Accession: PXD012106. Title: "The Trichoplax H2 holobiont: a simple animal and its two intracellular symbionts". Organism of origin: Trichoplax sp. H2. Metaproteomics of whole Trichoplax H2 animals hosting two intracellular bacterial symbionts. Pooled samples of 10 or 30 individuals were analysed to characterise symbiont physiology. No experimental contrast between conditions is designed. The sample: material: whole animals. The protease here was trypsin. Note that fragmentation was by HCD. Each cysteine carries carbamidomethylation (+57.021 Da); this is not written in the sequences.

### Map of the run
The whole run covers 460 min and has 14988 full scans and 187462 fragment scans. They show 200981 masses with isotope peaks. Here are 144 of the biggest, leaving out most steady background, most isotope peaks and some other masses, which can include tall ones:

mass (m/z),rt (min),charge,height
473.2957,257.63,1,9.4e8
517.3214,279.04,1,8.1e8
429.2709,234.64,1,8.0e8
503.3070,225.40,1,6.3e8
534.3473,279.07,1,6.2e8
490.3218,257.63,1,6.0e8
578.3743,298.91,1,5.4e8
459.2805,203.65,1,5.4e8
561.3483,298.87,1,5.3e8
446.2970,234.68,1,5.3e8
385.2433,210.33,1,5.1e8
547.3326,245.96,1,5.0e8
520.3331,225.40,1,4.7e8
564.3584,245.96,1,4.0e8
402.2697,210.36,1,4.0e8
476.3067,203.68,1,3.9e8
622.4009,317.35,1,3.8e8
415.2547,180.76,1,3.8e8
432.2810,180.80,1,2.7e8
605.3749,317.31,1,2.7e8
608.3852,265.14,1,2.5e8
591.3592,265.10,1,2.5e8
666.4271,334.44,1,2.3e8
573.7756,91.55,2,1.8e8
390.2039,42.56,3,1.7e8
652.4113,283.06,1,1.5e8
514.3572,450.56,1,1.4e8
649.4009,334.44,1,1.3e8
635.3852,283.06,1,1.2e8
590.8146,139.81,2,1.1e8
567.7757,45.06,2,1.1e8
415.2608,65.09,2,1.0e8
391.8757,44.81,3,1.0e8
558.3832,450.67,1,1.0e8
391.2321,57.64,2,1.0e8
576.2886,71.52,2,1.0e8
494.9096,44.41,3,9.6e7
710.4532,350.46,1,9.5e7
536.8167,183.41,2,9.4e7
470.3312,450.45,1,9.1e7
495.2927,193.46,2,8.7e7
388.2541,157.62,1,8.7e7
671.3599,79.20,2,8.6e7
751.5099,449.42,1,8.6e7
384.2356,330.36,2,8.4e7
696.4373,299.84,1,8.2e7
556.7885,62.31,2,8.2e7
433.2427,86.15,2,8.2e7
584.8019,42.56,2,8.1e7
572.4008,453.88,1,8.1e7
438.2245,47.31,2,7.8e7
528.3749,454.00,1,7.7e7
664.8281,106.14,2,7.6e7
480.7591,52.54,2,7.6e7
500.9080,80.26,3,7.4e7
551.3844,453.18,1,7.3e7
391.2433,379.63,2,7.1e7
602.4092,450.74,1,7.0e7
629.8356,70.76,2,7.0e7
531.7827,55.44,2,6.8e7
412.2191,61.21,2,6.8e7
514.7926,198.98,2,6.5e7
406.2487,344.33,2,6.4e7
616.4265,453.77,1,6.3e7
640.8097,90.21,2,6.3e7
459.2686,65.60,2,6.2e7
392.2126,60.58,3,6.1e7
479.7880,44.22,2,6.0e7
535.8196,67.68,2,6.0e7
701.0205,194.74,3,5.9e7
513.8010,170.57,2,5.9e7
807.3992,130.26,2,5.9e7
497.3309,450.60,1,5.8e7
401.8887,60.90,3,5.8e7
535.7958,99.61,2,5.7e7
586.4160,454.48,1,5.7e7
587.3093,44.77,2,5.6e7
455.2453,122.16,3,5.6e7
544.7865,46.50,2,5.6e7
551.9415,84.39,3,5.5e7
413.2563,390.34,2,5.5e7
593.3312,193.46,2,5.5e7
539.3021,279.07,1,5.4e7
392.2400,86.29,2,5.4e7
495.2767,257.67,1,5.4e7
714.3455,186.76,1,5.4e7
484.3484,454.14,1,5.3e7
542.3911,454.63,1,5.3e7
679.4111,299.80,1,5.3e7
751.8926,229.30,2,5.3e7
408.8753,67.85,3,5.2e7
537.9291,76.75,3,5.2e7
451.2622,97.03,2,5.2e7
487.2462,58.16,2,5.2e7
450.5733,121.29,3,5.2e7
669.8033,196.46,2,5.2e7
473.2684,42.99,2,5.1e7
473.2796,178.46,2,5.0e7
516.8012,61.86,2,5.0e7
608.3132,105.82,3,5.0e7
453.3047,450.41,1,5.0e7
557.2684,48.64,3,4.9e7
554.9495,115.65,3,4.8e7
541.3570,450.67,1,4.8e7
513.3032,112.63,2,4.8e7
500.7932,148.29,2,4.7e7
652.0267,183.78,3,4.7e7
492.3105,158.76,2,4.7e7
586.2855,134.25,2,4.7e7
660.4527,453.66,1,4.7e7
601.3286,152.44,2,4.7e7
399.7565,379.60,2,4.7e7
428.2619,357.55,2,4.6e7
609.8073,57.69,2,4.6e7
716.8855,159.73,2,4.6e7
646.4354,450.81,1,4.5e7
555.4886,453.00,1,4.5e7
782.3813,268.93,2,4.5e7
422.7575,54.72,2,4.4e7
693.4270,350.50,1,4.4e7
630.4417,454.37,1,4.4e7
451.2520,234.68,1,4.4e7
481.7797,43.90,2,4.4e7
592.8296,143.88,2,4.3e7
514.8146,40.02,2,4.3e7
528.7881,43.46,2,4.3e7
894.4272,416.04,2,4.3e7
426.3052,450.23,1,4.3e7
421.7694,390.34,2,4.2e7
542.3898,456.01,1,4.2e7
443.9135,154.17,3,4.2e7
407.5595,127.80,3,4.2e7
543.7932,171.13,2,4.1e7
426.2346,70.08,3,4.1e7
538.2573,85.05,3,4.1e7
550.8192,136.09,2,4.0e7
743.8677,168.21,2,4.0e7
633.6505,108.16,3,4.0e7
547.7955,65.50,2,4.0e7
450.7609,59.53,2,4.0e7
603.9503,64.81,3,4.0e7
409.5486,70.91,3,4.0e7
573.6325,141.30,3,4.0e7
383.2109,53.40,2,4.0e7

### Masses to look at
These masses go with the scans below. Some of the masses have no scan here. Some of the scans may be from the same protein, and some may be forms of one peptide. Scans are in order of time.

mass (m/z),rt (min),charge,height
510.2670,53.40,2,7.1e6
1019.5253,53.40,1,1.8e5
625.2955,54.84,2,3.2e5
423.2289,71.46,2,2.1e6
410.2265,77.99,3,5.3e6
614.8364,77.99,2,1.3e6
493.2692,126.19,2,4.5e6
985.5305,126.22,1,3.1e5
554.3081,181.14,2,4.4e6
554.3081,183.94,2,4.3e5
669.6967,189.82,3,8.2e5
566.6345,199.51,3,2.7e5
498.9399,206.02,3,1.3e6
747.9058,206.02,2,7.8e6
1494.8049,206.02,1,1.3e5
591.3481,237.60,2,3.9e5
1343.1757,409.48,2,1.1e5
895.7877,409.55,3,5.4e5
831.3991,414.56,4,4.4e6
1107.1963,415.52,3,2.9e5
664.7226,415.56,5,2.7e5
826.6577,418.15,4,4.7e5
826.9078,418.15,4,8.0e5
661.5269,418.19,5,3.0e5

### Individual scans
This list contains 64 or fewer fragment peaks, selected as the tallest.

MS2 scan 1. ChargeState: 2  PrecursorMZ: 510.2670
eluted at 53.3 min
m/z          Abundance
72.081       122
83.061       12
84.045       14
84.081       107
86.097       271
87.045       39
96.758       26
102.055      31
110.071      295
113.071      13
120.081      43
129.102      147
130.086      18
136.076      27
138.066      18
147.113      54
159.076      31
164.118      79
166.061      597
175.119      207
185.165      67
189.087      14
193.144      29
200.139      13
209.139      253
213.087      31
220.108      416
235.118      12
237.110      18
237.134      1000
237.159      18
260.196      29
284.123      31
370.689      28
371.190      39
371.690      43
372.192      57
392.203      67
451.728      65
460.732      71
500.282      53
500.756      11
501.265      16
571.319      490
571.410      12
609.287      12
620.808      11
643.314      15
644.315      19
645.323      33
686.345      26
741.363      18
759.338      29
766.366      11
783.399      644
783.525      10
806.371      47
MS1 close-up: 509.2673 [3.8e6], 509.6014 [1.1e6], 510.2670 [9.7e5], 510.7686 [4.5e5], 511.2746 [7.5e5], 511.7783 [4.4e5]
Explained peaks:
175.119	y1 +R
500.282	y4 +PLD
571.319	y5 +A
686.345	y6 +D
783.399	y7 +P
392.203	y7++
460.732	y8++ +H
237.134	b2 +VH
766.366	y7-NH3
451.728	y8-H2O++
209.139	a2
501.265	prec-H2O++
213.087	int PD
235.118	int HP
284.123	int PDA
609.287	int PDAPLD
72.081	imm(V)
86.097	imm(L/I)
110.071	imm(H)
Hits:
1. VHPDAPLDR: 99%

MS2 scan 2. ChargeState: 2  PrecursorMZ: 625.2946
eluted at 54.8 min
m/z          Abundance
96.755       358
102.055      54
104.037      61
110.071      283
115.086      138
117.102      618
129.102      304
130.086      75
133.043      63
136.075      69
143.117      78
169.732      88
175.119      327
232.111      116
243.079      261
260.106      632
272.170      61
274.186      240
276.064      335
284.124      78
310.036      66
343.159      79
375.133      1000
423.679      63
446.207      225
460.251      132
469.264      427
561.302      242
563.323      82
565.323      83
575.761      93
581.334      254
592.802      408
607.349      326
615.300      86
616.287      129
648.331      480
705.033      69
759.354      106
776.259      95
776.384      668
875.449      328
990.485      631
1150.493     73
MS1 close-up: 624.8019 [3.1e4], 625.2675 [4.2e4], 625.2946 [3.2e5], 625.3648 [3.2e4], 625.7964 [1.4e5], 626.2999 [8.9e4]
Explained peaks:
175.119	y1 +R
274.186	y2 +V
460.251	y4 +GE
561.302	y5 +T
648.331	y6 +S
776.384	y7 +Q
875.449	y8 +V
990.485	y9 +D
575.761	y10++ +C
260.106	b2 +VC
375.133	b3 +D
232.111	a2
616.287	prec-H2O++
276.064	int CD
343.159	int DVQ
102.055	imm(E)
133.043	imm(C(cam))
Hits:
1. VCDVQSTGEVR: 99%

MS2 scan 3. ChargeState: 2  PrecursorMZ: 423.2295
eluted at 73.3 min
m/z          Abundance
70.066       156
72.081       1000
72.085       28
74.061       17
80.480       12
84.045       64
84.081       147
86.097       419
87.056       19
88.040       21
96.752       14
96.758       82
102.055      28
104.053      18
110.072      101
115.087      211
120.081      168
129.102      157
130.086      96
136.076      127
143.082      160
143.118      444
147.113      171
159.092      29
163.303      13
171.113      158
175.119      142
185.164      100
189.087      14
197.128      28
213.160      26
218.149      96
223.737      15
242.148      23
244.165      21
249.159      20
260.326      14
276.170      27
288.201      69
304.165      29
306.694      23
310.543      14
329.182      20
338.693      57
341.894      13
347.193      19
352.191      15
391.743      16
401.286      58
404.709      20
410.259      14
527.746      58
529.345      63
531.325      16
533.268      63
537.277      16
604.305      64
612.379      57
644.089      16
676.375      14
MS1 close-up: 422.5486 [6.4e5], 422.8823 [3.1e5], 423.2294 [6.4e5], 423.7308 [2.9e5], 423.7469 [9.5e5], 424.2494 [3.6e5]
Explained peaks:
147.113	y1 +K
218.149	y2 +A
347.193	y3 +E
533.268	y4 +W
604.305	y5 +A
352.191	y6++ +V
143.082	b2 +AA
242.148	b3 +V
129.102	y1-H2O
130.086	y1-NH3
329.182	y3-H2O
115.087	a2
72.081	imm(V)
84.045	imm(E-H2O)
84.081	imm(K-NH3)
102.055	imm(E)
159.092	imm(W)
Hits:
1. AAVAWEAK: 99%

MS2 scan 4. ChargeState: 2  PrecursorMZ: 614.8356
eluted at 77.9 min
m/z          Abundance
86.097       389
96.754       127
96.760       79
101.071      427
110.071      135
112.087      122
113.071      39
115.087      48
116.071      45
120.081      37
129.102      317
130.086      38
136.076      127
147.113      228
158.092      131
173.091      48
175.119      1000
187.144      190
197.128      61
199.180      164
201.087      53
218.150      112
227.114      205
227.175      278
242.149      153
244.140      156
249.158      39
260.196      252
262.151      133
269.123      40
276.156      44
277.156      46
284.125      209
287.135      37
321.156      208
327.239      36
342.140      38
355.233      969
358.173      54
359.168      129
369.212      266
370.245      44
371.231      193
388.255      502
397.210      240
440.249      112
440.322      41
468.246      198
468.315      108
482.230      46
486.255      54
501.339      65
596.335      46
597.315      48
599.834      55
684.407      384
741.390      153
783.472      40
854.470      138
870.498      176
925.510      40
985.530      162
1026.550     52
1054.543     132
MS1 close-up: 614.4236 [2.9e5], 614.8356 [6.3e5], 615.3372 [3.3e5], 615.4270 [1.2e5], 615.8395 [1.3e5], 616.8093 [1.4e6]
Explained peaks:
175.119	y1 +R
684.407	y6
783.472	y7 +V
870.498	y8 +S
985.530	y9 +D
244.140	b2 +SR
359.168	b3 +D
741.390	b7
854.470	b8 +L
925.510	b9 +A
1054.543	b10 +E
158.092	y1-NH3
287.135	y2-NH3
358.173	y3-NH3
227.114	b2-NH3
342.140	b3-NH3
86.097	imm(L/I)
112.087	imm(R-NH3)
Hits:
1. SRDSVPVLAER: 99%

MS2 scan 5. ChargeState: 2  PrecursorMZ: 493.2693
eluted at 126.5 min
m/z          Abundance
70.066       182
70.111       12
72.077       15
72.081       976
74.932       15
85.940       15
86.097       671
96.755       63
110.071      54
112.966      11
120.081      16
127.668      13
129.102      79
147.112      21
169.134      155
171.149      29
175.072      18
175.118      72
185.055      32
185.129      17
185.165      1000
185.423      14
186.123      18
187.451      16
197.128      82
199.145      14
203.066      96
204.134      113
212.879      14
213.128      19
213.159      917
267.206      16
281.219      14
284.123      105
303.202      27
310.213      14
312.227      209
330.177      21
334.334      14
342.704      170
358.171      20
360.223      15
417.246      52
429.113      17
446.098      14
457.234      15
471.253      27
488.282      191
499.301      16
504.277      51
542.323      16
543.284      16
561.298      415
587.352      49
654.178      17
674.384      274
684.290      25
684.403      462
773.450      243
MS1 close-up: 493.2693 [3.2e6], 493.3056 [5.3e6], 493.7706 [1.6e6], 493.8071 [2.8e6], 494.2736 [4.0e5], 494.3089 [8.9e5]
Explained peaks:
175.118	y1 +R
488.282	y4 +LAE
587.352	y5 +V
684.403	y6 +P
342.704	y6++
203.066	b2 +DS
358.171	y3-NH3
471.253	y4-NH3
185.055	b2-H2O
284.123	b3-H2O
175.072	a2
169.134	int VP-CO
185.129	int LA
197.128	int VP
310.213	int PVL
70.066	imm(P)
72.081	imm(V)
86.097	imm(L/I)
Hits:
1. DSVPVLAER: 99%
Apparently also in the isolation window: LVVLGSGGVGK, charge 2, m/z 493.31; its peaks: y1 147.112, y2 204.134, b2 213.159, y3 303.202, b3 312.227, y4 360.223, y5 417.246, y6 504.277, y7 561.298, y8 674.384, y9 773.450

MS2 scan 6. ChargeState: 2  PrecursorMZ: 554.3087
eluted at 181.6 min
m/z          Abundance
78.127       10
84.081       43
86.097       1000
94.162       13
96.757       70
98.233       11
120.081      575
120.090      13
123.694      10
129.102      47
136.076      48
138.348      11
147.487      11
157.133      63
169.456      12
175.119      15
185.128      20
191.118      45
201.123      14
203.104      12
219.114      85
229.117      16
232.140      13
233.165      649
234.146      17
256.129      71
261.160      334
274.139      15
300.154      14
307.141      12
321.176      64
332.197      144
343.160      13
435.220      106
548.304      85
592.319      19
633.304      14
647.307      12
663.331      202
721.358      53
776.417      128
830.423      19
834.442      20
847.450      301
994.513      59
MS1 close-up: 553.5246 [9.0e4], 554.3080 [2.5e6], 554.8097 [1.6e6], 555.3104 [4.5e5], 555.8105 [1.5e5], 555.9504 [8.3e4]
Explained peaks:
234.146	y2 +SK
321.176	y3 +S
435.220	y4 +N
548.304	y5 +I
663.331	y6 +D
776.417	y7 +I
847.450	y8 +A
994.513	y9 +F
261.160	b2 +IF
332.197	b3 +A
129.102	y1-H2O
830.423	y8-NH3
233.165	a2
157.133	int AI-CO
185.128	int AI
191.118	int FA-CO
201.123	int ID-CO
219.114	int FA
229.117	int ID
300.154	int AID
343.160	int DIN
84.081	imm(K-NH3)
86.097	imm(L/I)
120.081	imm(F)
Hits:
1. IFAIDINSSK: 90%

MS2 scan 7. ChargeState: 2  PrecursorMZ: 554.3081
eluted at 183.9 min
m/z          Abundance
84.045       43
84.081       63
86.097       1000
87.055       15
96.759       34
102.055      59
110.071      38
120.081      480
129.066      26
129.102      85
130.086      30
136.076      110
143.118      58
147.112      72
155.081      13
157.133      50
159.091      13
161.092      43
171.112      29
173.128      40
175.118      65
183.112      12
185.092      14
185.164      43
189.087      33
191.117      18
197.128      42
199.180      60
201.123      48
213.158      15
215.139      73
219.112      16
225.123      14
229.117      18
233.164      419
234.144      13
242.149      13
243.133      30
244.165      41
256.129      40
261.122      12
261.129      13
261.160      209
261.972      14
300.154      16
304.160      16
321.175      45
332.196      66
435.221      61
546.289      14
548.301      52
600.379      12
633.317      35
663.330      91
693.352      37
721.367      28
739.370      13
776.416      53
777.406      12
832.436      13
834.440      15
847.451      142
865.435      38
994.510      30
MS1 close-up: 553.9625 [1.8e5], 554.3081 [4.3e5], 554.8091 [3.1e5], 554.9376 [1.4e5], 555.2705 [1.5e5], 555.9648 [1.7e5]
The same precursor as scan 6, but 2 min later. The peaks in common include that scan's y2, y3, y4, y5, y6, y7, y8 and y9.
Explained peaks:
147.112	y1 +K
234.144	y2 +S
321.175	y3 +S
435.221	y4 +N
548.301	y5 +I
663.330	y6 +D
776.416	y7 +I
847.451	y8 +A
994.510	y9 +F
261.160	b2 +IF
332.196	b3 +A
129.102	y1-H2O
130.086	y1-NH3
233.164	a2
191.117	int FA-CO
201.123	int ID-CO
219.112	int FA
229.117	int ID
300.154	int AID
84.081	imm(K-NH3)
86.097	imm(L/I)
87.055	imm(N)
120.081	imm(F)
Hits:
1. IFAIDINSSK: 99%

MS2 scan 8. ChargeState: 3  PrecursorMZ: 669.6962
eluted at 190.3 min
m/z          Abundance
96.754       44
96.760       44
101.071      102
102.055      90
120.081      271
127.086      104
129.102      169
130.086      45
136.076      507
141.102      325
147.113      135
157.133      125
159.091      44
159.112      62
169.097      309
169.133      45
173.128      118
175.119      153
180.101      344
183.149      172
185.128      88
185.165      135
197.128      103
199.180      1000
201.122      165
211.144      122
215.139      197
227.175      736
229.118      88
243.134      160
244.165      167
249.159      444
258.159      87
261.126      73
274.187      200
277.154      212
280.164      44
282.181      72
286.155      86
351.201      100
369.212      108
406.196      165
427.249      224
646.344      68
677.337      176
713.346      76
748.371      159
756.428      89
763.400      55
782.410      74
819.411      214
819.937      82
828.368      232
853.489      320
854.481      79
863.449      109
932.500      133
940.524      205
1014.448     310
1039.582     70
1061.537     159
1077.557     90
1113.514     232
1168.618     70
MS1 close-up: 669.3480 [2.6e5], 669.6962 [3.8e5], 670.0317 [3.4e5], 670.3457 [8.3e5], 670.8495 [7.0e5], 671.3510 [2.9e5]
Explained peaks:
175.119	y1 +R
274.187	y2 +V
756.428	y7
853.489	y8 +P
427.249	y8++
940.524	y9 +S
1039.582	y10 +V
1168.618	y11 +E
763.400	y14++ +EEV
819.937	y15++ +I
863.449	y16++ +S
169.097	b2 +AP
282.181	b3 +L
369.212	b4 +S
351.201	b4-H2O
141.102	a2
102.055	imm(E)
Hits:
1. APLSIEEVEVSPPKAGEVR: 99%
Apparently also in the isolation window: YIELAAGSVAGMR, charge 2, m/z 669.35; its peaks: b2 277.154, b3 406.196, y7 677.337, y8 748.371, y9 819.411, y10 932.500, y11 1061.537

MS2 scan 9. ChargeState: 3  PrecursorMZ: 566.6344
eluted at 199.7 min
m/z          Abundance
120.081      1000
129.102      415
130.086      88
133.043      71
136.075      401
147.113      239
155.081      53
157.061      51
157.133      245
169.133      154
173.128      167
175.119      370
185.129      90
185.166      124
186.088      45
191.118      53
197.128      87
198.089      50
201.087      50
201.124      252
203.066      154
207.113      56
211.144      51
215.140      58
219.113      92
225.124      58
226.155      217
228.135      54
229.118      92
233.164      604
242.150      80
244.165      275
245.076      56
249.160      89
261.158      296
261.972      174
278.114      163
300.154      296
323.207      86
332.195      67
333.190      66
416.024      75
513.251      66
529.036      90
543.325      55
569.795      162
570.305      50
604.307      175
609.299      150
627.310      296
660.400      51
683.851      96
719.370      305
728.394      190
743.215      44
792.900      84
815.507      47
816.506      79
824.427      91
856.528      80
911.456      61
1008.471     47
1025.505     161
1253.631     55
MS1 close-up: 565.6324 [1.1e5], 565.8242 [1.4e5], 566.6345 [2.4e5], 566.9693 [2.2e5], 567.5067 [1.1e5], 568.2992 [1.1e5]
Compared with scan 6, this peptide measures about 590.28 Da heavier. The peaks in common include that scan's b2 and b3. Moved by the same mass: scan 6's y2 to 824.427 (y7 here), y3 to 911.456 (y8 here), y4 to 1025.505 (y9 here).
Explained peaks:
175.119	y1 +R
333.190	y3 +SA
609.299	y5 +FE
824.427	y7 +SK
911.456	y8 +S
1025.505	y9 +N
513.251	y9++
569.795	y10++ +I
627.310	y11++ +D
683.851	y12++ +I
719.370	y13++ +A
792.900	y14++ +F
261.158	b2 +IF
332.195	b3 +A
1008.471	y9-NH3
233.164	a2
157.133	int AI-CO
185.129	int AI
191.118	int FA-CO
201.124	int ID-CO
219.113	int FA
228.135	int IN
229.118	int ID
300.154	int AID
120.081	imm(F)
Hits:
1. IFAIDINSSKFESAR: 99%

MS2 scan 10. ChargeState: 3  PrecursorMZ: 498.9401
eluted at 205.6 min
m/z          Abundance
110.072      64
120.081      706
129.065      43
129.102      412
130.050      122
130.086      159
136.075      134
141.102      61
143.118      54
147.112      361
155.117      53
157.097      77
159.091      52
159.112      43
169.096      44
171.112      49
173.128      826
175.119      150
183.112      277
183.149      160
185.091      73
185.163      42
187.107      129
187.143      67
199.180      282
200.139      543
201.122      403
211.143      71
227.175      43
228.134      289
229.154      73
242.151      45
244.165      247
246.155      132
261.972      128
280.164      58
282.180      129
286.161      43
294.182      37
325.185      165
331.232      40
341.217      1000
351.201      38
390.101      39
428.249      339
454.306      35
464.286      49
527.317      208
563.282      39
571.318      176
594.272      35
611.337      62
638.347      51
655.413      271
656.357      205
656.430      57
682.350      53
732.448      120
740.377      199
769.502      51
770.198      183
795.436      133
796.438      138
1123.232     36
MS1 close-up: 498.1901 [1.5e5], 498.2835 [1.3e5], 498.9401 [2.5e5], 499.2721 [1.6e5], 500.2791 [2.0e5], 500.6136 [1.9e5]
Against scan 8, this peptide measures about 512.27 Da lighter. Shared peaks include that scan's b2 and b3. Moved by the same mass, divided by the ion's charge: scan 8's y7 to 244.165 (y2 here), y8 to 341.217 (y3 here), y8++ to 171.112 (y3++ here), y9 to 428.249 (y4 here), y10 to 527.317 (y5 here).
Explained peaks:
147.112	y1 +K
244.165	y2 +P
341.217	y3 +P
171.112	y3++
428.249	y4 +S
527.317	y5 +V
656.357	y6 +E
169.096	b2 +AP
282.180	b3 +L
611.337	b6 +SIE
740.377	b7 +E
129.102	y1-H2O
130.086	y1-NH3
638.347	y6-H2O
351.201	b4-H2O
464.286	b5-H2O
141.102	a2
Hits:
1. APLSIEEVEVSPPK: 99%

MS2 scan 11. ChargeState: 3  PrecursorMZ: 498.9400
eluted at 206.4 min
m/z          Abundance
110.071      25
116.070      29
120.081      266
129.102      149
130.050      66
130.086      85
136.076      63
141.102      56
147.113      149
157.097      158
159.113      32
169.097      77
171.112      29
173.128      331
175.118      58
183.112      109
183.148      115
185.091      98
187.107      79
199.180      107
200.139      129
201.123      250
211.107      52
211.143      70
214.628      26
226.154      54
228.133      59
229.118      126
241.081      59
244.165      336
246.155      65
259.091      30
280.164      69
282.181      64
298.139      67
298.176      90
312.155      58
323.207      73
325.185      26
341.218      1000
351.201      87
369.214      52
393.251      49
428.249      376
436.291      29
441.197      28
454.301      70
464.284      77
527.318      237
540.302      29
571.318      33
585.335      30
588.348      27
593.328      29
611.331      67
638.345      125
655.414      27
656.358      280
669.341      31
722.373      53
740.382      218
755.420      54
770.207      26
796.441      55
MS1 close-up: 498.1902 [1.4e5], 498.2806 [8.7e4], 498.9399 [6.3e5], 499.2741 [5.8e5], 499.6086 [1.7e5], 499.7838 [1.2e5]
Same precursor as scan 10. Recurring here: scan 10's b7, y1, y2, y3, y3++, y4, y5 and y6.
Explained peaks:
147.113	y1 +K
244.165	y2 +P
341.218	y3 +P
171.112	y3++
428.249	y4 +S
214.628	y4++
527.318	y5 +V
656.358	y6 +E
755.420	y7 +V
169.097	b2 +AP
282.181	b3 +L
369.214	b4 +S
740.382	b7 +IEE
129.102	y1-H2O
130.086	y1-NH3
226.154	y2-H2O
323.207	y3-H2O
638.345	y6-H2O
351.201	b4-H2O
464.284	b5-H2O
593.328	b6-H2O
722.373	b7-H2O
141.102	a2
157.097	int SP-CO
159.113	int VS-CO
173.128	int LS-CO
183.112	int LS-H2O
183.148	int PL-CO
185.091	int SP
187.107	int VS
201.123	int LS
211.107	int EV-H2O
211.143	int PL
229.118	int EV
241.081	int EE-H2O
259.091	int EE
280.164	int PLS-H2O
298.176	int PLS
540.302	int PLSIE
669.341	int PLSIEE
Hits:
1. APLSIEEVEVSPPK: 99%

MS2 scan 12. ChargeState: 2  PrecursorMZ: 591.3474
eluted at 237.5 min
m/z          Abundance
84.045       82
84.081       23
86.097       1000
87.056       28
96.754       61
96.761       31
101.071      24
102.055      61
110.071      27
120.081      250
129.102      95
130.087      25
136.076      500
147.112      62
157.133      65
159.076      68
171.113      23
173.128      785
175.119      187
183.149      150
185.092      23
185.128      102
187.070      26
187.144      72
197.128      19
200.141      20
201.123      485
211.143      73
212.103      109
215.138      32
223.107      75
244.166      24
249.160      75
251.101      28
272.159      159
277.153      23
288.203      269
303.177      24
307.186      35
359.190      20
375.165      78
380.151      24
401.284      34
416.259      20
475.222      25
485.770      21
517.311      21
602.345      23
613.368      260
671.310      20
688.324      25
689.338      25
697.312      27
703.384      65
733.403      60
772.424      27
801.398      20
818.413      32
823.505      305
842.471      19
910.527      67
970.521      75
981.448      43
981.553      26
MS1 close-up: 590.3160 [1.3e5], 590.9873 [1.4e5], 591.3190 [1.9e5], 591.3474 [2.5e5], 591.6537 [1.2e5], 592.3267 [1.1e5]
Explained peaks:
175.119	y1 +R
288.203	y2 +I
613.368	y5 +PID
307.186	y5++
823.505	y7 +PI
910.527	y8 +S
981.553	y9 +A
201.123	b2 +SL
272.159	b3 +A
359.190	b4 +S
173.128	a2
244.166	a3
157.133	int LA-CO
159.076	int AS
183.149	int PI-CO
185.092	int SP
185.128	int LA
211.143	int PI
86.097	imm(L/I)
Hits:
1. SLASPIPIDIR: 99%

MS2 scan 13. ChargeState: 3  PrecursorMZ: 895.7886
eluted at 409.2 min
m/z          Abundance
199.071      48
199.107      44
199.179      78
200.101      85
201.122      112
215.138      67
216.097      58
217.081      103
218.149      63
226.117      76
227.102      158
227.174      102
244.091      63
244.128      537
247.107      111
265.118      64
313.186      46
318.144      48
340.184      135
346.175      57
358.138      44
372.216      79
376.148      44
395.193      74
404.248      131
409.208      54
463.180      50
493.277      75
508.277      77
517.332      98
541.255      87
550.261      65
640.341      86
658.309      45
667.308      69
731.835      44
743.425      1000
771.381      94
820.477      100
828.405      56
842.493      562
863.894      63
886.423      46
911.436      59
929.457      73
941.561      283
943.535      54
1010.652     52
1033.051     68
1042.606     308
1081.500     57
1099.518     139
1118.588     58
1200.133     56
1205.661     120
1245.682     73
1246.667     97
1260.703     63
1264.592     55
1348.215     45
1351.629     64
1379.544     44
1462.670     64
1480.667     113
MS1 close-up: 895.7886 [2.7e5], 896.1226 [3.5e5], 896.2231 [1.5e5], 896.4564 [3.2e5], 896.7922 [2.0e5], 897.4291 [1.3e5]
Explained peaks:
218.149	y2 +AK
404.248	y4 +SV
517.332	y5 +I
743.425	y7 +PE
372.216	y7++
842.493	y8 +V
941.561	y9 +V
1042.606	y10 +T
1205.661	y11 +Y
493.277	b4
640.341	b5 +F
771.381	b6 +M
828.405	b7 +G
929.457	b8 +T
1264.592	b11 +STF
1351.629	b12 +S
1480.667	b13 +E
201.122	y2-NH3
911.436	b8-H2O
1099.518	b10-H2O
550.261	b10-H2O++
667.308	b12-H2O++
1462.670	b13-H2O
731.835	b13-H2O++
863.894	b15-H2O++
215.138	a2
199.071	int SE-H2O
199.107	int PE-CO
199.179	int LL-CO
217.081	int SE
227.102	int PE
227.174	int LL
247.107	int YT-H2O
265.118	int YT
340.184	int PEI
Hits:
1. ELLHFMGTSTFSEYTVVPEISVAK: 99%

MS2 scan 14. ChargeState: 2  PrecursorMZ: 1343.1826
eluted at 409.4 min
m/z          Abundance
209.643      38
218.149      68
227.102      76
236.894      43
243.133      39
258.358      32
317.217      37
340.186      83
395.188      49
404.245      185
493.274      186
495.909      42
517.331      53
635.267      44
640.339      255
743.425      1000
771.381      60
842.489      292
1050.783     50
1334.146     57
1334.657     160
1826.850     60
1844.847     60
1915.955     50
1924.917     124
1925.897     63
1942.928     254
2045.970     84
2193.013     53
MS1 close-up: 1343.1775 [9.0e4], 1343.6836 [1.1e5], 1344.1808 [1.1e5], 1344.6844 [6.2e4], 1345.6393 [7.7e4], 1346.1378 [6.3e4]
The same neutral mass as scan 13, in a different charge state and at about the same time. The peaks in common include that scan's b4, b5, b6, y2, y4, y5, y7 and y8.
Explained peaks:
218.149	y2 +AK
317.217	y3 +V
404.245	y4 +S
517.331	y5 +I
743.425	y7 +PE
842.489	y8 +V
2045.970	y19
243.133	b2 +EL
493.274	b4 +LH
640.339	b5 +F
771.381	b6 +M
1942.928	b17
1924.917	b17-H2O
1334.146	prec-H2O++
1334.657	prec-NH3++
227.102	int PE
340.186	int PEI
Hits:
1. ELLHFMGTSTFSEYTVVPEISVAK: 90%

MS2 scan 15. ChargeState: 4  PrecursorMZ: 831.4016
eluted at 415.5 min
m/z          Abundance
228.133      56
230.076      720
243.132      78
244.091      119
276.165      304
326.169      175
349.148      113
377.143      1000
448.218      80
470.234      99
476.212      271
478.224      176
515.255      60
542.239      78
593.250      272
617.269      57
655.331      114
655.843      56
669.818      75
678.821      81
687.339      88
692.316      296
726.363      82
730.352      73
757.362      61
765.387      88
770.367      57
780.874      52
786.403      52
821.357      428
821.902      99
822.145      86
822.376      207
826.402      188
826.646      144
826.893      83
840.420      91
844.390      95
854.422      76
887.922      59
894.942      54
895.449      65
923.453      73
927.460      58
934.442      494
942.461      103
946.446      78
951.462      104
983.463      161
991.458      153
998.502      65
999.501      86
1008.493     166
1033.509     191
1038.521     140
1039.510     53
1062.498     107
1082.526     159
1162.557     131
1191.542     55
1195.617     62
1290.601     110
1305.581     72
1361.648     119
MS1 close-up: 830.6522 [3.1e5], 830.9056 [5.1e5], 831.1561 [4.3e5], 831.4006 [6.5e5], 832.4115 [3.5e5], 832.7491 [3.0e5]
Explained peaks:
470.234	y4
617.269	y5 +M[Oxidation]
730.352	y6 +L
844.390	y7 +N
991.458	y8 +F
1062.498	y9 +A
1191.542	y10 +E
1305.581	y11 +N
887.922	y15++
243.132	b2 +EL
951.462	b16++
927.460	y8-CH4SO
998.502	y9-CH4SO
822.376	y14-H2O++
942.461	b16-H2O++
999.501	b17-NH3++
826.402	prec-NH3++++
826.646	prec-NH3++++ M+1
826.893	prec-NH3++++ M+2
Hits:
1. ELKLDEFITHTMSLENINEAFNLM[Oxidation]HEGK as its M+3 isotope: 45%
2. ELKLDEFITHTMSLEN[Deamidated]INEAFNLM[Oxidation]HEGK as its M+2 isotope: 35%
3. ELKLDEFITHTMSLENIN[Deamidated]EAFNLM[Oxidation]HEGK as its M+2 isotope: 5%

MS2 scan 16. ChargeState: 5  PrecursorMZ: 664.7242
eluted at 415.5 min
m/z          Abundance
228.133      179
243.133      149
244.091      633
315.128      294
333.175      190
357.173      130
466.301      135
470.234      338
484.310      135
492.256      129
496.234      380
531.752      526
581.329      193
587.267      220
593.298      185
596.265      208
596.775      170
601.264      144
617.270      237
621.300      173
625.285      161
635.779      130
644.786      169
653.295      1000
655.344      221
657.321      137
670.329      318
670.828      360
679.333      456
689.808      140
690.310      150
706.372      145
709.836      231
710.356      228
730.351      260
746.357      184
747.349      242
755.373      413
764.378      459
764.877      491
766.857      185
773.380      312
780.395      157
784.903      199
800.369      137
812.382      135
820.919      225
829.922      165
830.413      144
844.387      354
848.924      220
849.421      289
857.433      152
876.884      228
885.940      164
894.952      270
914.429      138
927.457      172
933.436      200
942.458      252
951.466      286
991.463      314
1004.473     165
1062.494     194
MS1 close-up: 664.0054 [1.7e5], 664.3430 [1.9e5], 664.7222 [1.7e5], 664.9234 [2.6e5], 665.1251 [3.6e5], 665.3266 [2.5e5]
Explained peaks:
333.175	y3 +EGK
470.234	y4 +H
617.270	y5 +M[Oxidation]
730.351	y6 +L
844.387	y7 +N
991.463	y8 +F
496.234	y8++
1062.494	y9 +A
531.752	y9++
653.295	y11++ +NE
709.836	y12++ +I
766.857	y13++ +N
243.133	b2 +EL
484.310	b4 +KL
773.380	b13++
829.922	b14++ +L
951.466	b16++ +EN
710.356	b18+++ +IN
780.395	y7-CH4SO
927.457	y8-CH4SO
587.267	y10-H2O++
621.300	y11-CH4SO++
644.786	y11-NH3++
466.301	b4-H2O
581.329	b5-H2O
857.433	b7-H2O
655.344	b11-H2O++
764.378	b13-H2O++
820.919	b14-H2O++
942.458	b16-H2O++
228.133	int NI
244.091	int EN
315.128	int NEA
357.173	int LEN
764.877	b13-H2O++ M+1
Hits:
1. ELKLDEFITHTMSLENINEAFNLM[Oxidation]HEGK: 99%

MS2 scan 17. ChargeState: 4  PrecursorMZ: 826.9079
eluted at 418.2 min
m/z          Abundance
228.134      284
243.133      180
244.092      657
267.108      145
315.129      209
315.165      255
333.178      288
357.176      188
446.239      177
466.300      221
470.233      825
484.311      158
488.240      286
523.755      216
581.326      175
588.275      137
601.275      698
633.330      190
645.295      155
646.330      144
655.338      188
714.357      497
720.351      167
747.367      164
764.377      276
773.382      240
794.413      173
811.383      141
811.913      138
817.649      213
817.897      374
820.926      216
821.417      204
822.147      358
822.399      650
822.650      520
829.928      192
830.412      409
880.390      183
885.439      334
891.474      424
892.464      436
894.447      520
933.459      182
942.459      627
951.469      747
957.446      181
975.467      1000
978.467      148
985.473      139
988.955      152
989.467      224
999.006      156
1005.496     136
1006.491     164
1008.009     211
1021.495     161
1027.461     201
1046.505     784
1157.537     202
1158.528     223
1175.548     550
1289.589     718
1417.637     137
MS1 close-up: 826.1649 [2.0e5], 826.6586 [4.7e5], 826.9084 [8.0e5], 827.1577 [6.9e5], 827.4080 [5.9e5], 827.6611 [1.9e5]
Explained peaks:
333.178	y3 +EGK
470.233	y4 +H
601.275	y5 +M
714.357	y6 +L
975.467	y8 +FN
488.240	y8++
1046.505	y9 +A
523.755	y9++
1175.548	y10 +E
588.275	y10++
1289.589	y11 +N
645.295	y11++
988.955	y17++
1158.528	y20++ +THT
978.467	y25+++
243.133	b2 +EL
484.311	b4 +KL
773.382	b13++
829.928	b14++ +L
894.447	b15++ +E
951.469	b16++ +N
1008.009	b17++ +I
315.165	y3-H2O
811.383	y7-NH3
957.446	y8-H2O
1157.537	y10-H2O
466.300	b4-H2O
581.326	b5-H2O
655.338	b11-H2O++
764.377	b13-H2O++
820.926	b14-H2O++
821.417	b14-NH3++
885.439	b15-H2O++
942.459	b16-H2O++
999.006	b17-H2O++
822.147	prec-H2O++++
822.399	prec-NH3++++
228.134	int NI
244.092	int EN
267.108	int HE
315.129	int NEA
357.176	int LEN
446.239	int AFNL
822.650	prec-NH3++++ M+1
Hits:
1. ELKLDEFITHTMSLENINEAFNLMHEGK as its M+1 isotope: 99%

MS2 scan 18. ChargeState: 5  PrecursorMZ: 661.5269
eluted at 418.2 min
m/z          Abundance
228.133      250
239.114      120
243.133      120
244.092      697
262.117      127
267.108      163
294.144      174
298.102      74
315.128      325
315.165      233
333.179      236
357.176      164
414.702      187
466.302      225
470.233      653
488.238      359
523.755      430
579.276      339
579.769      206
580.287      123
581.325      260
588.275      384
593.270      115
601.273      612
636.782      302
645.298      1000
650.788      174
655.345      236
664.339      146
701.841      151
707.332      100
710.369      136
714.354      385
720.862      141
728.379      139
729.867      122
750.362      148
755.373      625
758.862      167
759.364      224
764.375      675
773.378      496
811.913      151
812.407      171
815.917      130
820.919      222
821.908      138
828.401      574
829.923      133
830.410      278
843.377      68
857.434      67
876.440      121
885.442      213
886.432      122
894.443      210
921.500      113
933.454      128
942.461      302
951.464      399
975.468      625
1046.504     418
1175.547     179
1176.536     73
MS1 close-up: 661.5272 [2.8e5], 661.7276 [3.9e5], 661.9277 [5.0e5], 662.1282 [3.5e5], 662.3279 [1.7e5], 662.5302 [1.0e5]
Compared with scan 16, this peptide measures about 15.99 Da lighter. Shared peaks include scan 16's b2, b13++, b14++, b16++, y3 and y4. Shifted by that mass, divided by the ion's charge: that scan's y5 to 601.273, y6 to 714.354, y7 to 828.401, y8 to 975.468, y8++ to 488.238.
Explained peaks:
333.179	y3 +EGK
470.233	y4 +H
601.273	y5 +M
714.354	y6 +L
828.401	y7 +N
414.702	y7++
975.468	y8 +F
488.238	y8++
1046.504	y9 +A
523.755	y9++
1175.547	y10 +E
588.275	y10++
645.298	y11++ +N
701.841	y12++ +I
758.862	y13++ +N
243.133	b2 +EL
728.379	b6
664.339	b11++
729.867	b12++ +M
773.378	b13++ +S
829.923	b14++ +L
894.443	b15++ +E
951.464	b16++ +N
315.165	y3-H2O
579.276	y10-H2O++
579.769	y10-NH3++
636.782	y11-NH3++
466.302	b4-H2O
581.325	b5-H2O
857.434	b7-H2O
655.345	b11-H2O++
720.862	b12-H2O++
764.375	b13-H2O++
820.919	b14-H2O++
885.442	b15-H2O++
942.461	b16-H2O++
228.133	int NI
239.114	int TH
244.092	int EN
262.117	int FN
267.108	int HE
315.128	int NEA
357.176	int LEN
759.364	y13++ M+1
Hits:
1. ELKLDEFITHTMSLENINEAFNLMHEGK: 99%

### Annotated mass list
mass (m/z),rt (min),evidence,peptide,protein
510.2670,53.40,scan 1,VHPDAPLDR,S-(hydroxymethyl)glutathione dehydrogenase (B3RW57)
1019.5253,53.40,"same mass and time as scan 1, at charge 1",VHPDAPLDR,S-(hydroxymethyl)glutathione dehydrogenase (B3RW57)
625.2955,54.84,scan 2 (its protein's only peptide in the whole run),VCDVQSTGEVR,Protein KASH5 EF-hand-like domain-containing protein (B3SBZ9) (rests on one peptide)
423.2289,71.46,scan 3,AAVAWEAK,S-(hydroxymethyl)glutathione dehydrogenase (B3RW57)
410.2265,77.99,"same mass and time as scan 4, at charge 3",SRDSVPVLAER,S-(hydroxymethyl)glutathione dehydrogenase (B3RW57)
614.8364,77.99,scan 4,SRDSVPVLAER,S-(hydroxymethyl)glutathione dehydrogenase (B3RW57)
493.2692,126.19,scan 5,DSVPVLAER,S-(hydroxymethyl)glutathione dehydrogenase (B3RW57)
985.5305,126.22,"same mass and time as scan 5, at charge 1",DSVPVLAER,S-(hydroxymethyl)glutathione dehydrogenase (B3RW57)
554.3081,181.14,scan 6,IFAIDINSSK,S-(hydroxymethyl)glutathione dehydrogenase (B3RW57)
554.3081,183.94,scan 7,IFAIDINSSK,S-(hydroxymethyl)glutathione dehydrogenase (B3RW57)
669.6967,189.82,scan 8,APLSIEEVEVSPPKAGEVR,S-(hydroxymethyl)glutathione dehydrogenase (B3RW57)
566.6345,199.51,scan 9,IFAIDINSSKFESAR,S-(hydroxymethyl)glutathione dehydrogenase (B3RW57)
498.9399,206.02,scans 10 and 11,APLSIEEVEVSPPK,S-(hydroxymethyl)glutathione dehydrogenase (B3RW57)
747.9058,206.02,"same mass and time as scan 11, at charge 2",APLSIEEVEVSPPK,S-(hydroxymethyl)glutathione dehydrogenase (B3RW57)
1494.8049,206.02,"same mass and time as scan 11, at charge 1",APLSIEEVEVSPPK,S-(hydroxymethyl)glutathione dehydrogenase (B3RW57)
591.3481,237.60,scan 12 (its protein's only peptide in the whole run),SLASPIPIDIR,Acyl-coenzyme A thioesterase 8 (B3RVE5) (rests on one peptide)
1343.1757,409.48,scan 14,ELLHFMGTSTFSEYTVVPEISVAK,S-(hydroxymethyl)glutathione dehydrogenase (B3RW57)
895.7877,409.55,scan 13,ELLHFMGTSTFSEYTVVPEISVAK,S-(hydroxymethyl)glutathione dehydrogenase (B3RW57)
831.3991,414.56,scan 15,ELKLDEFITHTMSLENINEAFNLM[Oxidation]HEGK as its M+3 isotope (uncertain),S-(hydroxymethyl)glutathione dehydrogenase (B3RW57)
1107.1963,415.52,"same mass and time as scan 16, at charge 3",ELKLDEFITHTMSLENINEAFNLM[Oxidation]HEGK,S-(hydroxymethyl)glutathione dehydrogenase (B3RW57)
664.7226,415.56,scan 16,ELKLDEFITHTMSLENINEAFNLM[Oxidation]HEGK,S-(hydroxymethyl)glutathione dehydrogenase (B3RW57)
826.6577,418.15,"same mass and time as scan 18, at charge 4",ELKLDEFITHTMSLENINEAFNLMHEGK,S-(hydroxymethyl)glutathione dehydrogenase (B3RW57)
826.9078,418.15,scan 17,ELKLDEFITHTMSLENINEAFNLMHEGK as its M+1 isotope,S-(hydroxymethyl)glutathione dehydrogenase (B3RW57)
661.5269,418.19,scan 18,ELKLDEFITHTMSLENINEAFNLMHEGK,S-(hydroxymethyl)glutathione dehydrogenase (B3RW57)

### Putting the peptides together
- Scans 1, 3, 4, 5, 6, 7, 8, 9, 10, 11, 13, 14, 15, 16, 17 and 18: 10 peptides of S-(hydroxymethyl)glutathione dehydrogenase (TRIADDRAFT_55892, B3RW57, Trichoplax adhaerens). These scans cover residues 13-39, 139-171, 222-236, 327-337 and 342-369 of its 376 residues.